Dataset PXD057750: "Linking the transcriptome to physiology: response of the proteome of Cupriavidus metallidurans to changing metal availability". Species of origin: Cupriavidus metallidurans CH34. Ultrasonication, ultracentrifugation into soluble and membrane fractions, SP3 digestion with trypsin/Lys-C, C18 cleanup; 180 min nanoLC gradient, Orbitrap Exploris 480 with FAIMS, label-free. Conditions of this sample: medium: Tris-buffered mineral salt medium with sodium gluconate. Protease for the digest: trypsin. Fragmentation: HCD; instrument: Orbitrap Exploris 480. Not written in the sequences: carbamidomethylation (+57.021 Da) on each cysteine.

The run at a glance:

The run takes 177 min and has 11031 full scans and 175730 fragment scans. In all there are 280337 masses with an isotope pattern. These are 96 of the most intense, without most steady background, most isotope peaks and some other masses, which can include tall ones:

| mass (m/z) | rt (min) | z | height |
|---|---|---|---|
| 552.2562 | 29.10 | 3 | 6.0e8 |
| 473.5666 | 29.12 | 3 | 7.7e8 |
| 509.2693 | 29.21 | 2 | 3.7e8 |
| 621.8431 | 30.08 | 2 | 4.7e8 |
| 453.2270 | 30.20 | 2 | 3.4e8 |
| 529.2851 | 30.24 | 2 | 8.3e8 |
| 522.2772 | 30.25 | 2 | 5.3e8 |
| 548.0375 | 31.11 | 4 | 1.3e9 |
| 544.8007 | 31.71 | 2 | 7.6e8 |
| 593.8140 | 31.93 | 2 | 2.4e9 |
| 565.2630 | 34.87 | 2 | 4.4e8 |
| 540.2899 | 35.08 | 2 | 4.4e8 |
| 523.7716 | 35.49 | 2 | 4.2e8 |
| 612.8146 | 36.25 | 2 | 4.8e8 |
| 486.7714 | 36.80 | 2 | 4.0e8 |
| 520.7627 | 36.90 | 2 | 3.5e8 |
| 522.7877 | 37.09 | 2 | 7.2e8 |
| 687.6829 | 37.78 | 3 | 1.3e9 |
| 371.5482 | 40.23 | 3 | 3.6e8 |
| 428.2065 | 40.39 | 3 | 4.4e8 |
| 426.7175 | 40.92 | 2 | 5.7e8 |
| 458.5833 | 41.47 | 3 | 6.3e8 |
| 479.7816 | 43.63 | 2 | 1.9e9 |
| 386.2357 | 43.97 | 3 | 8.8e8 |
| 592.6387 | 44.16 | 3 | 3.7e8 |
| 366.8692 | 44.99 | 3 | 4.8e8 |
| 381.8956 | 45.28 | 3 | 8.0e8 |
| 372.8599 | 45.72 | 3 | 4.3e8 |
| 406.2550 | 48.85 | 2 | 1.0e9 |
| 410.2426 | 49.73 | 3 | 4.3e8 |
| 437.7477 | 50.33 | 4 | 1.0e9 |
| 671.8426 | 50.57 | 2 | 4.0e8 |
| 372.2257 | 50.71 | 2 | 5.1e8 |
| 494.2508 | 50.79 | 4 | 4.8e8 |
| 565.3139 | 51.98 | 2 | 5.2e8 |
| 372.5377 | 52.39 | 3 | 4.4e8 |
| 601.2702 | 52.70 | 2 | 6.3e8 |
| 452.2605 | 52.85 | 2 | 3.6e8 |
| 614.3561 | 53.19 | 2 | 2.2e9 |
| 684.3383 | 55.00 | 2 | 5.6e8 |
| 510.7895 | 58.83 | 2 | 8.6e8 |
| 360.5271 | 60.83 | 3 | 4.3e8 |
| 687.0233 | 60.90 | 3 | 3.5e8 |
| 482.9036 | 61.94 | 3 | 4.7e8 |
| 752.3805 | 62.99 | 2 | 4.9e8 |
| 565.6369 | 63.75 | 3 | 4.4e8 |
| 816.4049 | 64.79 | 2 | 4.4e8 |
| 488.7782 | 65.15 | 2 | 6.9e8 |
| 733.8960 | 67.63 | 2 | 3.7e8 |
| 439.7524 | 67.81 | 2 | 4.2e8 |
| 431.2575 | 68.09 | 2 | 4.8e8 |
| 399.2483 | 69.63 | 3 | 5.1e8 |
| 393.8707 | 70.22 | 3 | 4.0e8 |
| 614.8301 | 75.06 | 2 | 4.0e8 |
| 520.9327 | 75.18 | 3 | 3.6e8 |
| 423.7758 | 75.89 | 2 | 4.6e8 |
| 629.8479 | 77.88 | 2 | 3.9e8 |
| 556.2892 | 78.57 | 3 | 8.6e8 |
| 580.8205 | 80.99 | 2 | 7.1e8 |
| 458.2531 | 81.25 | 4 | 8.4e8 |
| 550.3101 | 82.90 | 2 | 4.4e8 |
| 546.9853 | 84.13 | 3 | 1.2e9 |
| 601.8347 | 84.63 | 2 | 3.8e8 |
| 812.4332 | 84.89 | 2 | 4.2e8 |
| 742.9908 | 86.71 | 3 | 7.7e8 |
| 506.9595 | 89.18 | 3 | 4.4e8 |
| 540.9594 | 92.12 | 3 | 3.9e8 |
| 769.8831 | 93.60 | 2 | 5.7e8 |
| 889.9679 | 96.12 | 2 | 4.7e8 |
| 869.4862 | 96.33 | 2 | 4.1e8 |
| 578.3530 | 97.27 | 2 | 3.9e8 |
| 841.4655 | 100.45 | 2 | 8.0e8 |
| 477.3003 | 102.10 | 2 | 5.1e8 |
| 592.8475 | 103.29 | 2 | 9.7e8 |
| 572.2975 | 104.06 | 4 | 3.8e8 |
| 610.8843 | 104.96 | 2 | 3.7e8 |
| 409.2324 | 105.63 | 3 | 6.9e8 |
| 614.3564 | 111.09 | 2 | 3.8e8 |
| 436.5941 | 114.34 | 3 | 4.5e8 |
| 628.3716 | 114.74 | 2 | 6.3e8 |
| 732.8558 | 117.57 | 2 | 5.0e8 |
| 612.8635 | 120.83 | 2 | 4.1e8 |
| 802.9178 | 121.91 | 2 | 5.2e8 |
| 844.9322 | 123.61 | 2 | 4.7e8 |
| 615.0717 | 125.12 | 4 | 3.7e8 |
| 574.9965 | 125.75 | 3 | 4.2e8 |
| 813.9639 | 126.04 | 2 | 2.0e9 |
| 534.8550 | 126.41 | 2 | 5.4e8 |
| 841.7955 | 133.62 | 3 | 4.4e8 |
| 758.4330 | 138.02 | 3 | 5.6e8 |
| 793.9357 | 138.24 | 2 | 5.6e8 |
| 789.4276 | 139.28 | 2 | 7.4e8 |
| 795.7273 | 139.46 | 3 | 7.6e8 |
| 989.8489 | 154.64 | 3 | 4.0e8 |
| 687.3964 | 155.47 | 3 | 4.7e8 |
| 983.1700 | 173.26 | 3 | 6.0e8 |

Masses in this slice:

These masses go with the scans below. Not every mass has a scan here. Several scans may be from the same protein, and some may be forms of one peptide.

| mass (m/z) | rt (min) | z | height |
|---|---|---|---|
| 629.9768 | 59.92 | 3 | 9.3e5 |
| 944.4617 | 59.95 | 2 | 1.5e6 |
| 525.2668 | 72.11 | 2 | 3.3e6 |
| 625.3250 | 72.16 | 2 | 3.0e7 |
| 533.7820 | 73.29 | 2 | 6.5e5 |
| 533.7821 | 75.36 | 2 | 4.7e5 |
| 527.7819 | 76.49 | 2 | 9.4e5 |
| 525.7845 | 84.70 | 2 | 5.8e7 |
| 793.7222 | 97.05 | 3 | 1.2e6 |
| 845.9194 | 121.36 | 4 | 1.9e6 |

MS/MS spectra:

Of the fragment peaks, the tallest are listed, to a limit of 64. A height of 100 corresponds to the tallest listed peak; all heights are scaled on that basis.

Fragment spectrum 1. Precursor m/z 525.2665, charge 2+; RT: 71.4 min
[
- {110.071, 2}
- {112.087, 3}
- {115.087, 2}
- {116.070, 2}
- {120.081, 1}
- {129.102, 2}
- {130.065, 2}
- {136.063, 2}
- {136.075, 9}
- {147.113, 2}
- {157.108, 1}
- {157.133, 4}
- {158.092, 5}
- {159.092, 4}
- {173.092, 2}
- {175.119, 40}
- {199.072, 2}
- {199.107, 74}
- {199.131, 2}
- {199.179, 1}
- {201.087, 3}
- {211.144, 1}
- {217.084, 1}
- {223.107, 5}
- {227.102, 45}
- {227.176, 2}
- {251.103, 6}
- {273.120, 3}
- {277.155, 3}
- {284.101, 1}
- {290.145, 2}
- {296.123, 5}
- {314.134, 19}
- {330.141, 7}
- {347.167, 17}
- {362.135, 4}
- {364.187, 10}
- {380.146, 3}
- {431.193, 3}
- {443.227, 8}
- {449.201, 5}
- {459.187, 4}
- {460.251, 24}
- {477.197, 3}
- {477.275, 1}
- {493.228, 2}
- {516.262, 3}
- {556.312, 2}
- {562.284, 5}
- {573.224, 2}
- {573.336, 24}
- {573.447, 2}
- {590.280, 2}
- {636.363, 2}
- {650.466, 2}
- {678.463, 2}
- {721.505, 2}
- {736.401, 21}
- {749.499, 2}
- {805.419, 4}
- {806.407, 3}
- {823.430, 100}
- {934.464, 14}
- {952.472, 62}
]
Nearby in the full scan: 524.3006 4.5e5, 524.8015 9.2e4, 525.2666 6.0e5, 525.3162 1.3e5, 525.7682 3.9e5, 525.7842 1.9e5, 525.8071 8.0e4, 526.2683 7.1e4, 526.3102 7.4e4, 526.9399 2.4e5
Best hit: PESYLLGDR
Probability correct: 99%
Also possible: nothing close
Fragment ions: 823.430 y7; 199.107 a2; 952.472 y8; 227.102 b2; 175.119 y1; 460.251 y4; 573.336 y5; 736.401 y6; 314.134 b3; 347.167 y3; 934.464 y8-18; 364.187 int(SYL); 136.075 immonium Y; 443.227 y4-17; 330.141 y3-17; 251.103 int(SY); 449.201 a4; 223.107 int(SY-28); 158.092 y1-17; 562.284 a5; 296.123 b3-18; 459.187 b4-18; 805.419 y7-18; 362.135 int(ESY-18); 112.087 immonium R-17; 380.146 int(ESY); 806.407 y7-17; 273.120 y2-17; 477.197 b4; 277.155 int(YL); 516.262 parent-18^2; 556.312 y5-17; 493.228 int(ESYL); 290.145 y2; 227.176 int(LL); 590.280 b5; 199.179 int(LL-28); 157.108 y1-18

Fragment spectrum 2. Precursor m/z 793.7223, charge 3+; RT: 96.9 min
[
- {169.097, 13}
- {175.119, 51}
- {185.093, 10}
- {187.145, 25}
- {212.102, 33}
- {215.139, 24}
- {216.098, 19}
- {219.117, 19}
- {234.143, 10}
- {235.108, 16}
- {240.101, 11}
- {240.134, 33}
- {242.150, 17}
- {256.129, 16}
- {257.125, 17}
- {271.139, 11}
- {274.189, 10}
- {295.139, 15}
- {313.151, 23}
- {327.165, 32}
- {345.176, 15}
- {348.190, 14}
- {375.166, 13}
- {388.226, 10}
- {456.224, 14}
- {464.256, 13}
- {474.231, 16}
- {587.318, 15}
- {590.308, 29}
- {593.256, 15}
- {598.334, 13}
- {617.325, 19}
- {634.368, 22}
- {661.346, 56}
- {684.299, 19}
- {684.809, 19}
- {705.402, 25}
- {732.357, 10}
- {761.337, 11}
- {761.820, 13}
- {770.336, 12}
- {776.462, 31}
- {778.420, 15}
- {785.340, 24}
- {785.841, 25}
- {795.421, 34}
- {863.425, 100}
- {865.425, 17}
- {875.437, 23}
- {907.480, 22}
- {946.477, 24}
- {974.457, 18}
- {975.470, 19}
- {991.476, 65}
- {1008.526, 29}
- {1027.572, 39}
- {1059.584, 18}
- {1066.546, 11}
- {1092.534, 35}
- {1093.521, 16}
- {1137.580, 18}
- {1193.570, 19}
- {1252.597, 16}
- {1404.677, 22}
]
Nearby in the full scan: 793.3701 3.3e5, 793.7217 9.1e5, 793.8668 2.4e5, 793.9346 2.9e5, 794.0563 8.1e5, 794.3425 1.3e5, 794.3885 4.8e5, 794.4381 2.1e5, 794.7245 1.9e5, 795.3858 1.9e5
Best hit: ASVSFIQQNPNTTQAMANAMVR
Probability correct: 90%
Also possible: nothing close
Fragment ions: 863.425 y8; 991.476 y9; 661.346 y6; 175.119 y1; 1092.534 y10; 240.134 b3-18; 327.165 b4-18; 590.308 y5; 313.151 int(PNT); 1404.677 y13; 1193.570 y11; 975.470 b9; 974.457 y9-17; 257.125 int(ANA); 474.231 b5-18; 295.139 int(PNT-18); 345.176 b4; 587.318 b6-18; 348.190 int(SFI); 274.189 y2

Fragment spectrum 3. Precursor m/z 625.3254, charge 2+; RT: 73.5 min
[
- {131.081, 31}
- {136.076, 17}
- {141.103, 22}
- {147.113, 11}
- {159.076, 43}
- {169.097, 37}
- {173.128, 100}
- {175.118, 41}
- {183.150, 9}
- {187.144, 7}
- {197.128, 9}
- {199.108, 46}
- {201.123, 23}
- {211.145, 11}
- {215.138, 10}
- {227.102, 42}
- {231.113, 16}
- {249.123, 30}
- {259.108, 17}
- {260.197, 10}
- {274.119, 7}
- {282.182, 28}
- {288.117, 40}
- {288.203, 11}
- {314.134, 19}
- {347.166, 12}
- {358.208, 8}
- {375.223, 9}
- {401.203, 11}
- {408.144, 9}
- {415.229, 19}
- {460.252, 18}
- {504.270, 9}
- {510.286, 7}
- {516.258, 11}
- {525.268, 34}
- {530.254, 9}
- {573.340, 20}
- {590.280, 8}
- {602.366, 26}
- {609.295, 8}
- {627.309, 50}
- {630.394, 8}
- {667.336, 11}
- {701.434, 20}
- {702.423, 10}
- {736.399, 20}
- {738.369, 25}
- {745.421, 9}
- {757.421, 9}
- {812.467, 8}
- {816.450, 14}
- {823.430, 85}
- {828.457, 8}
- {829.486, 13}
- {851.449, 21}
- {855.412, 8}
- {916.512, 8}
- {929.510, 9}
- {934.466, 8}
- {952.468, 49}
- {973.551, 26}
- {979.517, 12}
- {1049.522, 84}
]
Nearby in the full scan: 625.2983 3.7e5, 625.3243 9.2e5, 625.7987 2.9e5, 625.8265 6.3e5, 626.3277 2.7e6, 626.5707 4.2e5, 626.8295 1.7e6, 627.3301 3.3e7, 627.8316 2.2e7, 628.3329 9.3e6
Against scan 1, this peptide measures about 200.12 Da heavier. Recurring here: scan 1's y1, y3, y4, y5, y6, y7 and y8.
Best hit: TVPESYLLGDR
Probability correct: 99%
Also possible: nothing close
Fragment ions: 173.128 a2; 823.430 y7; 1049.522 y9; 952.468 y8; 175.118 y1; 525.268 y9^2; 201.123 b2; 736.399 y6; 573.340 y5; 314.134 int(PES); 460.252 y4; 136.076 immonium Y; 347.166 y3; 516.258 y9-18^2; 934.466 y8-18; 590.280 int(PESYL)

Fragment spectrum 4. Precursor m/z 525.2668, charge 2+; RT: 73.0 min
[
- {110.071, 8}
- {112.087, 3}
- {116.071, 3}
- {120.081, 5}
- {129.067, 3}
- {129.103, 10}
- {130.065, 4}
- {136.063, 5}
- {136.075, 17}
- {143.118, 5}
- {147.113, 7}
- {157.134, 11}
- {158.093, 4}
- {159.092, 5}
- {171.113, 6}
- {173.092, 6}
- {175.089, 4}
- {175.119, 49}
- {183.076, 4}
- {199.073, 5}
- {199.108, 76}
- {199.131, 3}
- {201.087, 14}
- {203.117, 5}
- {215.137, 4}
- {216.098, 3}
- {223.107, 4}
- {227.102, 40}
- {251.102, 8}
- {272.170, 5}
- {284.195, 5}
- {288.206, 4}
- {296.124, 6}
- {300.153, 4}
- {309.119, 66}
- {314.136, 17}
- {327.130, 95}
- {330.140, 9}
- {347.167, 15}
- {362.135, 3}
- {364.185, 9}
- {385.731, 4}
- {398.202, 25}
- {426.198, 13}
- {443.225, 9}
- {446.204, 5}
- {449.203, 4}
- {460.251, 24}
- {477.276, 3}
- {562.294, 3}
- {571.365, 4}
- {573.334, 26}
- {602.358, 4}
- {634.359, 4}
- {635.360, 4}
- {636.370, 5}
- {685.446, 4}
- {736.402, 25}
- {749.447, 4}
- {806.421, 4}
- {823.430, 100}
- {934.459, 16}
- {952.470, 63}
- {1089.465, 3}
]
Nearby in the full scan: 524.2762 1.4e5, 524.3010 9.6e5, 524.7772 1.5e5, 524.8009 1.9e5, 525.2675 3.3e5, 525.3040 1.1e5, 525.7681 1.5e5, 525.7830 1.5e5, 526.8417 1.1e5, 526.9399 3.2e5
Same precursor as scan 1, but 2 min later. The peaks in common include that scan's b3, y1, y3, y4, y5, y6, y7 and y8.
Best hit: PESYLLGDR
Probability correct: 99%
Also possible: nothing close
Fragment ions: 823.430 y7; 199.108 a2; 952.470 y8; 175.119 y1; 227.102 b2; 573.334 y5; 736.402 y6; 460.251 y4; 314.136 b3; 136.075 immonium Y; 934.459 y8-18; 347.167 y3; 443.225 y4-17; 364.185 int(SYL); 330.140 y3-17; 251.102 int(SY); 171.113 int(LG); 296.124 b3-18; 284.195 int(LLG); 143.118 int(LG-28); 158.093 y1-17; 223.107 int(SY-28); 112.087 immonium R-17

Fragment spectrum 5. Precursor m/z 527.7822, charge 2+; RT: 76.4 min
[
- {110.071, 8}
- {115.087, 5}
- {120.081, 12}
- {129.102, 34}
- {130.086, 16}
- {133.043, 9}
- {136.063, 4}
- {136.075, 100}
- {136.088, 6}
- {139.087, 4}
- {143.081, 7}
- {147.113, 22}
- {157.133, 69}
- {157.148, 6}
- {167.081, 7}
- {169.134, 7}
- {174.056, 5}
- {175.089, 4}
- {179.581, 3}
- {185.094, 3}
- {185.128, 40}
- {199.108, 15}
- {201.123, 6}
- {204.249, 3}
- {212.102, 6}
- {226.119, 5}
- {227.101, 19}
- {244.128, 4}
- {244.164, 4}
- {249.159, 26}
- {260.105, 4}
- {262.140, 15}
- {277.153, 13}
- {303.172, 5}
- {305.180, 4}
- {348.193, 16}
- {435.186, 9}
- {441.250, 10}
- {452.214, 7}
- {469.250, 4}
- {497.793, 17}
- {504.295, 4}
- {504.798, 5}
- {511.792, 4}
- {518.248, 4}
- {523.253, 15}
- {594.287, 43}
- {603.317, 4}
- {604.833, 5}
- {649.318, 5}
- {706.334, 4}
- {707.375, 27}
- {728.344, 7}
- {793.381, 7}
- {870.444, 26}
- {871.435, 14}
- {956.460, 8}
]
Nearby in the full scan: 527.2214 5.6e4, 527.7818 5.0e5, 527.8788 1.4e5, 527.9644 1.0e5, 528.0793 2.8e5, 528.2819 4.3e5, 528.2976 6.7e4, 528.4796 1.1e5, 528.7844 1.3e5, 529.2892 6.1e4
Best hit: ALYLAAW[Trp->Kynurenin]DK
Probability correct: 90%
Also possible: nothing close
Fragment ions: 136.075 immonium Y; 157.133 a2; 594.287 y5; 185.128 b2; 129.102 y1-18; 707.375 y6; 870.444 y7; 249.159 int(LY-28); 147.113 y1; 130.086 y1-17; 348.193 b3; 262.140 y2; 523.253 y4; 277.153 int(LY); 435.186 y3-17; 143.081 int(AA); 452.214 y3; 115.087 int(AA-28); 244.128 y2-18

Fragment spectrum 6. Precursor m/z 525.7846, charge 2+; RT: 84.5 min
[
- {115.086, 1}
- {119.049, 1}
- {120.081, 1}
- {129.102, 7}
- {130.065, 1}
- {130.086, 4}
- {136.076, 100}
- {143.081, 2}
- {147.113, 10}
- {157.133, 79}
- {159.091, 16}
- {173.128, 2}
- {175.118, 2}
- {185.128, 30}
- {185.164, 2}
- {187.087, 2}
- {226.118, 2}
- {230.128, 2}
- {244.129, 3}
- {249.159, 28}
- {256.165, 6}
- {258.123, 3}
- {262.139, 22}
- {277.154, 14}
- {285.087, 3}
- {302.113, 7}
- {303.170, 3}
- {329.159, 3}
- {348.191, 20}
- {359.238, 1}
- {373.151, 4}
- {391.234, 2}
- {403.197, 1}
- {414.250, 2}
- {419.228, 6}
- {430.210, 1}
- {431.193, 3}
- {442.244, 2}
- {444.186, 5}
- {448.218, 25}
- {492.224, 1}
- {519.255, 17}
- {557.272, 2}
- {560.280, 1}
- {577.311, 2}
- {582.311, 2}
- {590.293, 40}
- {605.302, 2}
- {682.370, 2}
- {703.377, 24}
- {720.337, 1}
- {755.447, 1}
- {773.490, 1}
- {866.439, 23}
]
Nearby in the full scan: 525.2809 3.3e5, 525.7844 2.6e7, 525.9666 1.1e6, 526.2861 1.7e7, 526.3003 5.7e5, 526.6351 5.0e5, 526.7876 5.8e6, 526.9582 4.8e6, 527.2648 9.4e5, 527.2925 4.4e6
Relative to scan 5, this peptide measures about 4.00 Da lighter. Recurring here: scan 5's b2, b3, y1 and y2. Moved by the same mass: scan 5's y3 to 448.218, y4 to 519.255, y5 to 590.293, y6 to 703.377, y7 to 866.439.
Best hit: ALYLAAWDK
Probability correct: 99%
Also possible: nothing close
Fragment ions: 136.076 immonium Y; 157.133 a2; 590.293 y5; 185.128 b2; 249.159 int(LY-28); 448.218 y3; 703.377 y6; 866.439 y7; 262.139 y2; 348.191 b3; 519.255 y4; 159.091 immonium W; 277.154 int(LY); 147.113 y1; 302.113 int(WD); 129.102 y1-18; 256.165 int(LAA); 419.228 int(YLAA); 444.186 int(AAWD); 373.151 int(AWD); 130.086 y1-17; 258.123 int(AW); 244.129 y2-18; 329.159 int(AAW); 431.193 y3-17; 230.128 int(AW-28); 143.081 int(AA); 442.244 int(LAAW); 430.210 y3-18; 115.086 int(AA-28)

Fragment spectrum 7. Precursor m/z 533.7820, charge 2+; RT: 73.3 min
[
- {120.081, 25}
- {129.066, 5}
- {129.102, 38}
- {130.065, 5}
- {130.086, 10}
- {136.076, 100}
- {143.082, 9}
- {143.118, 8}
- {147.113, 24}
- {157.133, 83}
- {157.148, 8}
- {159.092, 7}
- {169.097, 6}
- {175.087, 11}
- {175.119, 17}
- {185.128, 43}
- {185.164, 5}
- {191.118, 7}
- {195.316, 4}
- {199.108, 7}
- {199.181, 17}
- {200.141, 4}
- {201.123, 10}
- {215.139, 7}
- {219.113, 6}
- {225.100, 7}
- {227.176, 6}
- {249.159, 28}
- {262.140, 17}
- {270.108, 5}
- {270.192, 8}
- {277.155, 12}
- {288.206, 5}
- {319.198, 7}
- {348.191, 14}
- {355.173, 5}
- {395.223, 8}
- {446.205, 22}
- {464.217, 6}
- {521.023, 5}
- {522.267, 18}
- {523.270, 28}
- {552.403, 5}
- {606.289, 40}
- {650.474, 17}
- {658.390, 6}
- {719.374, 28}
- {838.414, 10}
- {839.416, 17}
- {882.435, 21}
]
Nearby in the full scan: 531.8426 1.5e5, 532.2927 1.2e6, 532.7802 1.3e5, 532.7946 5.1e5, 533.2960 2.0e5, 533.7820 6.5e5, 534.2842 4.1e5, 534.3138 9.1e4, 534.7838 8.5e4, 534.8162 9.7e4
Compared with scan 6, the neutral mass is about 15.99 Da heavier. Recurring here: scan 6's b2, b3, y1 and y2. Shifted by that mass: that scan's y3 to 464.217, y5 to 606.289, y6 to 719.374, y7 to 882.435.
Best hit: ALYLAAW[Oxidation]DK
Probability correct: 90%
Also possible: nothing close
Fragment ions: 136.076 immonium Y; 157.133 a2; 185.128 b2; 606.289 y5; 129.102 y1-18; 249.159 int(LY-28); 719.374 y6; 147.113 y1; 446.205 y3-18; 882.435 y7; 262.140 y2; 348.191 b3; 277.155 int(LY); 130.086 y1-17; 143.082 int(AA); 159.092 immonium W; 464.217 y3

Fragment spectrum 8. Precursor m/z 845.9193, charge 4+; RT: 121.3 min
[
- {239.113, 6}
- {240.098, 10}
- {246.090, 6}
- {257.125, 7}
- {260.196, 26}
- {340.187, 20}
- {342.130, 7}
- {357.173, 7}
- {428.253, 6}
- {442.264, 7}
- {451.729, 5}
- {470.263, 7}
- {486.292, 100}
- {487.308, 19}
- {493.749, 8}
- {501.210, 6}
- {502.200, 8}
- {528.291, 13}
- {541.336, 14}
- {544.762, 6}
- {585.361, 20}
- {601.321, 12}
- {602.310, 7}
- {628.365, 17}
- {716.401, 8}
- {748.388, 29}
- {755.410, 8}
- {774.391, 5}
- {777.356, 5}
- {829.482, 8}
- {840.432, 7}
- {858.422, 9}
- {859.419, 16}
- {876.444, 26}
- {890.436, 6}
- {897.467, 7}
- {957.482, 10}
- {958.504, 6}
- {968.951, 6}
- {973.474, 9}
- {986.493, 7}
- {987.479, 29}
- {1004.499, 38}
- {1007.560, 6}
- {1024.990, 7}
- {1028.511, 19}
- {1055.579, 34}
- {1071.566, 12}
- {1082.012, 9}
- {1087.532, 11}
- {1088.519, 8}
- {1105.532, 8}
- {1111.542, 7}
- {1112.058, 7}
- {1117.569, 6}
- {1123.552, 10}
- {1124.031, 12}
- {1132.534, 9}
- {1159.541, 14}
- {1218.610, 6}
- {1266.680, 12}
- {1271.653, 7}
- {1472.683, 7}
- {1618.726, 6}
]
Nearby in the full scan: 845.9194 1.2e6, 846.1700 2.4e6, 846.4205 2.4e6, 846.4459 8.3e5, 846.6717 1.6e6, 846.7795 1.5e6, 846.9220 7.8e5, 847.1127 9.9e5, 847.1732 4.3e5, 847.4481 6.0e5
Best hit: VKEAISPDGMMPTDGPHTALNTLQQFDPELK
Probability correct: 99%
Also possible: nothing close
Fragment ions: 486.292 y4; 1004.499 y8; 748.388 y6; 987.479 y8-17; 876.444 y7; 260.196 y2; 340.187 b3-17; 1028.511 b10; 628.365 b6; 859.419 y7-17; 541.336 b5; 1159.541 b11; 601.321 y5; 1124.031 b22-17^2; 1123.552 b22-18^2; 1082.012 b21^2; 1132.534 b22^2; 858.422 y7-18; 493.749 y8-18^2; 342.130 int(DPE); 897.467 b9; 1024.990 b20^2; 1472.683 b14; 1111.542 y20^2; 986.493 y8-18; 840.432 b8; 257.125 int(QQ); 442.264 int(KEAI); 428.253 b4; 1117.569 y9; 239.113 int(HT)
Probable co-eluting peptide: MADKPLVM[Oxidation]ALANPNPEIMPELVK [z=3] - 585.361 y5; 716.401 y6; 755.410 b7; 829.482 y7; 1055.579 y9; 1266.680 y11; 1271.653 b12

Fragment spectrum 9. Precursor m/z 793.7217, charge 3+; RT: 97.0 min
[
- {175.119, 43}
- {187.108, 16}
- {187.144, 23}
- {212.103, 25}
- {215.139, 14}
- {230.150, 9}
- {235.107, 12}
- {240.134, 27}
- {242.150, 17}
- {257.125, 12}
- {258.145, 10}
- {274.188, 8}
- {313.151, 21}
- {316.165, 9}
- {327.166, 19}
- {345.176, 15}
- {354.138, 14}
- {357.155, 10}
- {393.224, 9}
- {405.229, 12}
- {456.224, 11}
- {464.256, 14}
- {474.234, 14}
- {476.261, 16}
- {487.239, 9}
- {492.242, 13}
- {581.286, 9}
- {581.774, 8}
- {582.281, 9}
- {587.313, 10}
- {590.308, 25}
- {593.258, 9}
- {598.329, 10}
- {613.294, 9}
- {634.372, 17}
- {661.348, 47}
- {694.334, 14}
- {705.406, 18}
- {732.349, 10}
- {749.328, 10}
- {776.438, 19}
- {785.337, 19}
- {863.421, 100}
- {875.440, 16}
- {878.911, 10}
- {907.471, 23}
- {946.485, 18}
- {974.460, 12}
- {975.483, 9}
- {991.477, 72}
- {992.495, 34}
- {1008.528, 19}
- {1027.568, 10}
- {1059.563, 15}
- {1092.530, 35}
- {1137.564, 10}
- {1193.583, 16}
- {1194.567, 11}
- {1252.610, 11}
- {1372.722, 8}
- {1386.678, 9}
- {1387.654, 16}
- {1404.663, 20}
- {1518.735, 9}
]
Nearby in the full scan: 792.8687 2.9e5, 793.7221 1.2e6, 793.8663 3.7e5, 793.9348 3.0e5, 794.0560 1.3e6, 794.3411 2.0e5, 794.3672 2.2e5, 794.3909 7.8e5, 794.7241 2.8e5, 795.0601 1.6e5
Same precursor as scan 2 and at about the same time. Shared peaks include that scan's y2, y5, y6, y8, y9, y10, y11 and y13.
Best hit: ASVSFIQQNPNTTQAMANAMVR
Probability correct: 99%
Also possible: nothing close
Fragment ions: 863.421 y8; 991.477 y9; 661.348 y6; 175.119 y1; 1092.530 y10; 240.134 b3-18; 590.308 y5; 212.103 int(NP); 313.151 int(PNT); 1404.663 y13; 327.166 b4-18; 242.150 int(IQ); 187.108 int(SV); 1387.654 y13-17; 476.261 y4; 1193.583 y11; 345.176 b4; 694.334 y13-17^2; 474.234 b5-18; 492.242 b5; 405.229 y3; 974.460 y9-17; 257.125 int(QQ); 235.107 int(SF); 878.911 y16-18^2; 587.313 b6-18; 258.145 b3; 230.150 a3; 1386.678 y13-18; 613.294 int(PNTTQA); 1518.735 y14; 975.483 b9; 274.188 y2

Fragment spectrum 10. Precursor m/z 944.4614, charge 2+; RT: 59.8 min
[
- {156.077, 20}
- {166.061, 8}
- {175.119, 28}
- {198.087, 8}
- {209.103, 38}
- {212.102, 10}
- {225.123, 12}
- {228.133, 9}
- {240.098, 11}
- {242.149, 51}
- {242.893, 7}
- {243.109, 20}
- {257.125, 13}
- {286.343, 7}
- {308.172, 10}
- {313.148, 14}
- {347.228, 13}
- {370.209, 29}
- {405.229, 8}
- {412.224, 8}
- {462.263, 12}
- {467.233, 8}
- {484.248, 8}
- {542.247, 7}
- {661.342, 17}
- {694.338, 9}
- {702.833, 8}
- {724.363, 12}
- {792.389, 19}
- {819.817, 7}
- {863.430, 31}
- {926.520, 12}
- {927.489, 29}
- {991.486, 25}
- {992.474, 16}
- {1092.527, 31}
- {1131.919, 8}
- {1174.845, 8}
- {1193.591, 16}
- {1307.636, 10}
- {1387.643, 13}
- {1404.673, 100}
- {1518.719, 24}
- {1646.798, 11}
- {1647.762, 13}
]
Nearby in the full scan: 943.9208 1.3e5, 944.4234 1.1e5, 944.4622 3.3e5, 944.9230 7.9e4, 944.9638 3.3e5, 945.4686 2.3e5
Compared with scan 9, this peptide measures about 491.24 Da lighter. Shared peaks include that scan's y3, y6, y8, y9, y10, y11, y13 and y14. Moved by the same mass: that scan's b9 to 484.248 (b4 here).
Best hit: IQQNPNTTQAMANAMVR
Probability correct: 99%
Also possible: nothing close
Fragment ions: 1404.673 y13; 242.149 b2; 863.430 y8; 1092.527 y10; 370.209 b3; 175.119 y1; 991.486 y9; 1518.719 y14; 243.109 int(QN); 792.389 y7; 661.342 y6; 1193.591 y11; 313.148 int(PNT); 257.125 int(QQ); 1387.643 y13-17; 225.123 b2-17; 1646.798 y15; 1307.636 y12; 212.102 int(NP); 694.338 y13-17^2; 702.833 y13^2; 467.233 b4-17; 405.229 y3; 484.248 b4

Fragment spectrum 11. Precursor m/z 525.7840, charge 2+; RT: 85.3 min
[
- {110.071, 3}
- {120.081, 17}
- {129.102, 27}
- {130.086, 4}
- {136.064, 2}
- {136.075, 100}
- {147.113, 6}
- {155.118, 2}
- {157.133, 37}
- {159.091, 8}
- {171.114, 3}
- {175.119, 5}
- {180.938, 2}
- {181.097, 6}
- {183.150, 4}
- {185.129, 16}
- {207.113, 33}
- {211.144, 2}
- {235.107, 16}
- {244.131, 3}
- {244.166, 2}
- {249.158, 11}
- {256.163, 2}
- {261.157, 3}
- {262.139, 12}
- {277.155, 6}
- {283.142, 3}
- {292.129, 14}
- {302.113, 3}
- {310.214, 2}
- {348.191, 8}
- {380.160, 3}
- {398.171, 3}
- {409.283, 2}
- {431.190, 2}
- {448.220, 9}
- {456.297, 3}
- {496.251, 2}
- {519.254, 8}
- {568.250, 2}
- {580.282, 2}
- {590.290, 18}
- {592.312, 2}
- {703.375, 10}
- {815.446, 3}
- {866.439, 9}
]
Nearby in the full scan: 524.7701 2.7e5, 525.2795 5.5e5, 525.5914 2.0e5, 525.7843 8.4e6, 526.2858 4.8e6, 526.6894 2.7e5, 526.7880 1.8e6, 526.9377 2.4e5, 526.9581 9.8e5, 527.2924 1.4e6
Same precursor as scan 6. Shared peaks include scan 6's b3, y1, y2, y3, y4, y5, y6 and y7.
Best hit: ALYLAAWDK
Probability correct: 99%
Also possible: nothing close
Fragment ions: 136.075 immonium Y; 157.133 a2; 129.102 y1-18; 590.290 y5; 185.129 b2; 262.139 y2; 249.158 int(LY-28); 703.375 y6; 866.439 y7; 448.220 y3; 519.254 y4; 348.191 b3; 159.091 immonium W; 277.155 int(LY); 147.113 y1; 130.086 y1-17; 302.113 int(WD); 244.131 y2-18; 431.190 y3-17; 256.163 int(LAA)

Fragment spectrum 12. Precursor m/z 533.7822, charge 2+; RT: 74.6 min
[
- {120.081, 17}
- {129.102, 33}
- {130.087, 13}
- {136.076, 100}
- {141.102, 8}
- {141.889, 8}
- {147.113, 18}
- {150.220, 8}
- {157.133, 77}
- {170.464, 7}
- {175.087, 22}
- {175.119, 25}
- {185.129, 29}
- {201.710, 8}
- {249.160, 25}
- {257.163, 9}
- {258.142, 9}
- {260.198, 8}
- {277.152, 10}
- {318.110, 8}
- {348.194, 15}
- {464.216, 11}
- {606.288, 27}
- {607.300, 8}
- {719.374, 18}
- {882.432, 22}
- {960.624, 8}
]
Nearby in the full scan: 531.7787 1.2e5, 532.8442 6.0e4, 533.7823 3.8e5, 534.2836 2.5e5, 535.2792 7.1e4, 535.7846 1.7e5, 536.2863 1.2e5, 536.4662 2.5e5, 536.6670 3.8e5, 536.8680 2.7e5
The same precursor as scan 7. Shared peaks include scan 7's b2, b3, y1, y3, y5, y6 and y7.
Best hit: ALYLAAW[Oxidation]DK
Probability correct: 75%
Also possible: nothing close
Fragment ions: 136.076 immonium Y; 157.133 a2; 129.102 y1-18; 185.129 b2; 606.288 y5; 882.432 y7; 719.374 y6; 147.113 y1; 348.194 b3; 130.087 y1-17; 464.216 y3; 318.110 int(W[Oxidation]D)

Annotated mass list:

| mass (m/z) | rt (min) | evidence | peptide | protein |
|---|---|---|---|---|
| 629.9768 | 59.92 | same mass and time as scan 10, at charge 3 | IQQNPNTTQAMANAMVR | ABC-type transporter, periplasmic component (Q1LLH5) |
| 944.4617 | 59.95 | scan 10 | IQQNPNTTQAMANAMVR | ABC-type transporter, periplasmic component (Q1LLH5) |
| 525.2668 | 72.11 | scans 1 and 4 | PESYLLGDR | ABC-type transporter, periplasmic component (Q1LLH5) |
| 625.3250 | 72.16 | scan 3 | TVPESYLLGDR | ABC-type transporter, periplasmic component (Q1LLH5) |
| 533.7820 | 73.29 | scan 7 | ALYLAAW[Oxidation]DK | ABC-type transporter, periplasmic component (Q1LLH5) |
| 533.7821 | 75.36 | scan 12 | ALYLAAW[Oxidation]DK (uncertain) | ABC-type transporter, periplasmic component (Q1LLH5), if the peptide is right |
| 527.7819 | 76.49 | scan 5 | ALYLAAW[Trp->Kynurenin]DK | ABC-type transporter, periplasmic component (Q1LLH5) |
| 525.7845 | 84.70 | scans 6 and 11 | ALYLAAWDK | ABC-type transporter, periplasmic component (Q1LLH5) |
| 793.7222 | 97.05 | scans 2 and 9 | ASVSFIQQNPNTTQAMANAMVR | ABC-type transporter, periplasmic component (Q1LLH5) |
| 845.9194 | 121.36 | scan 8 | VKEAISPDGMMPTDGPHTALNTLQQFDPELK | ABC-type transporter, periplasmic component (Q1LLH5) |

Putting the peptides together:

- Scans 1, 2, 3, 4, 5, 6, 7, 8, 9, 10 and 11: 6 peptides of ABC-type transporter, periplasmic component (Rmet_2122, Q1LLH5). These scans cover residues 237-258 and 274-324 of its 347 residues. Scan 12 may belong here too.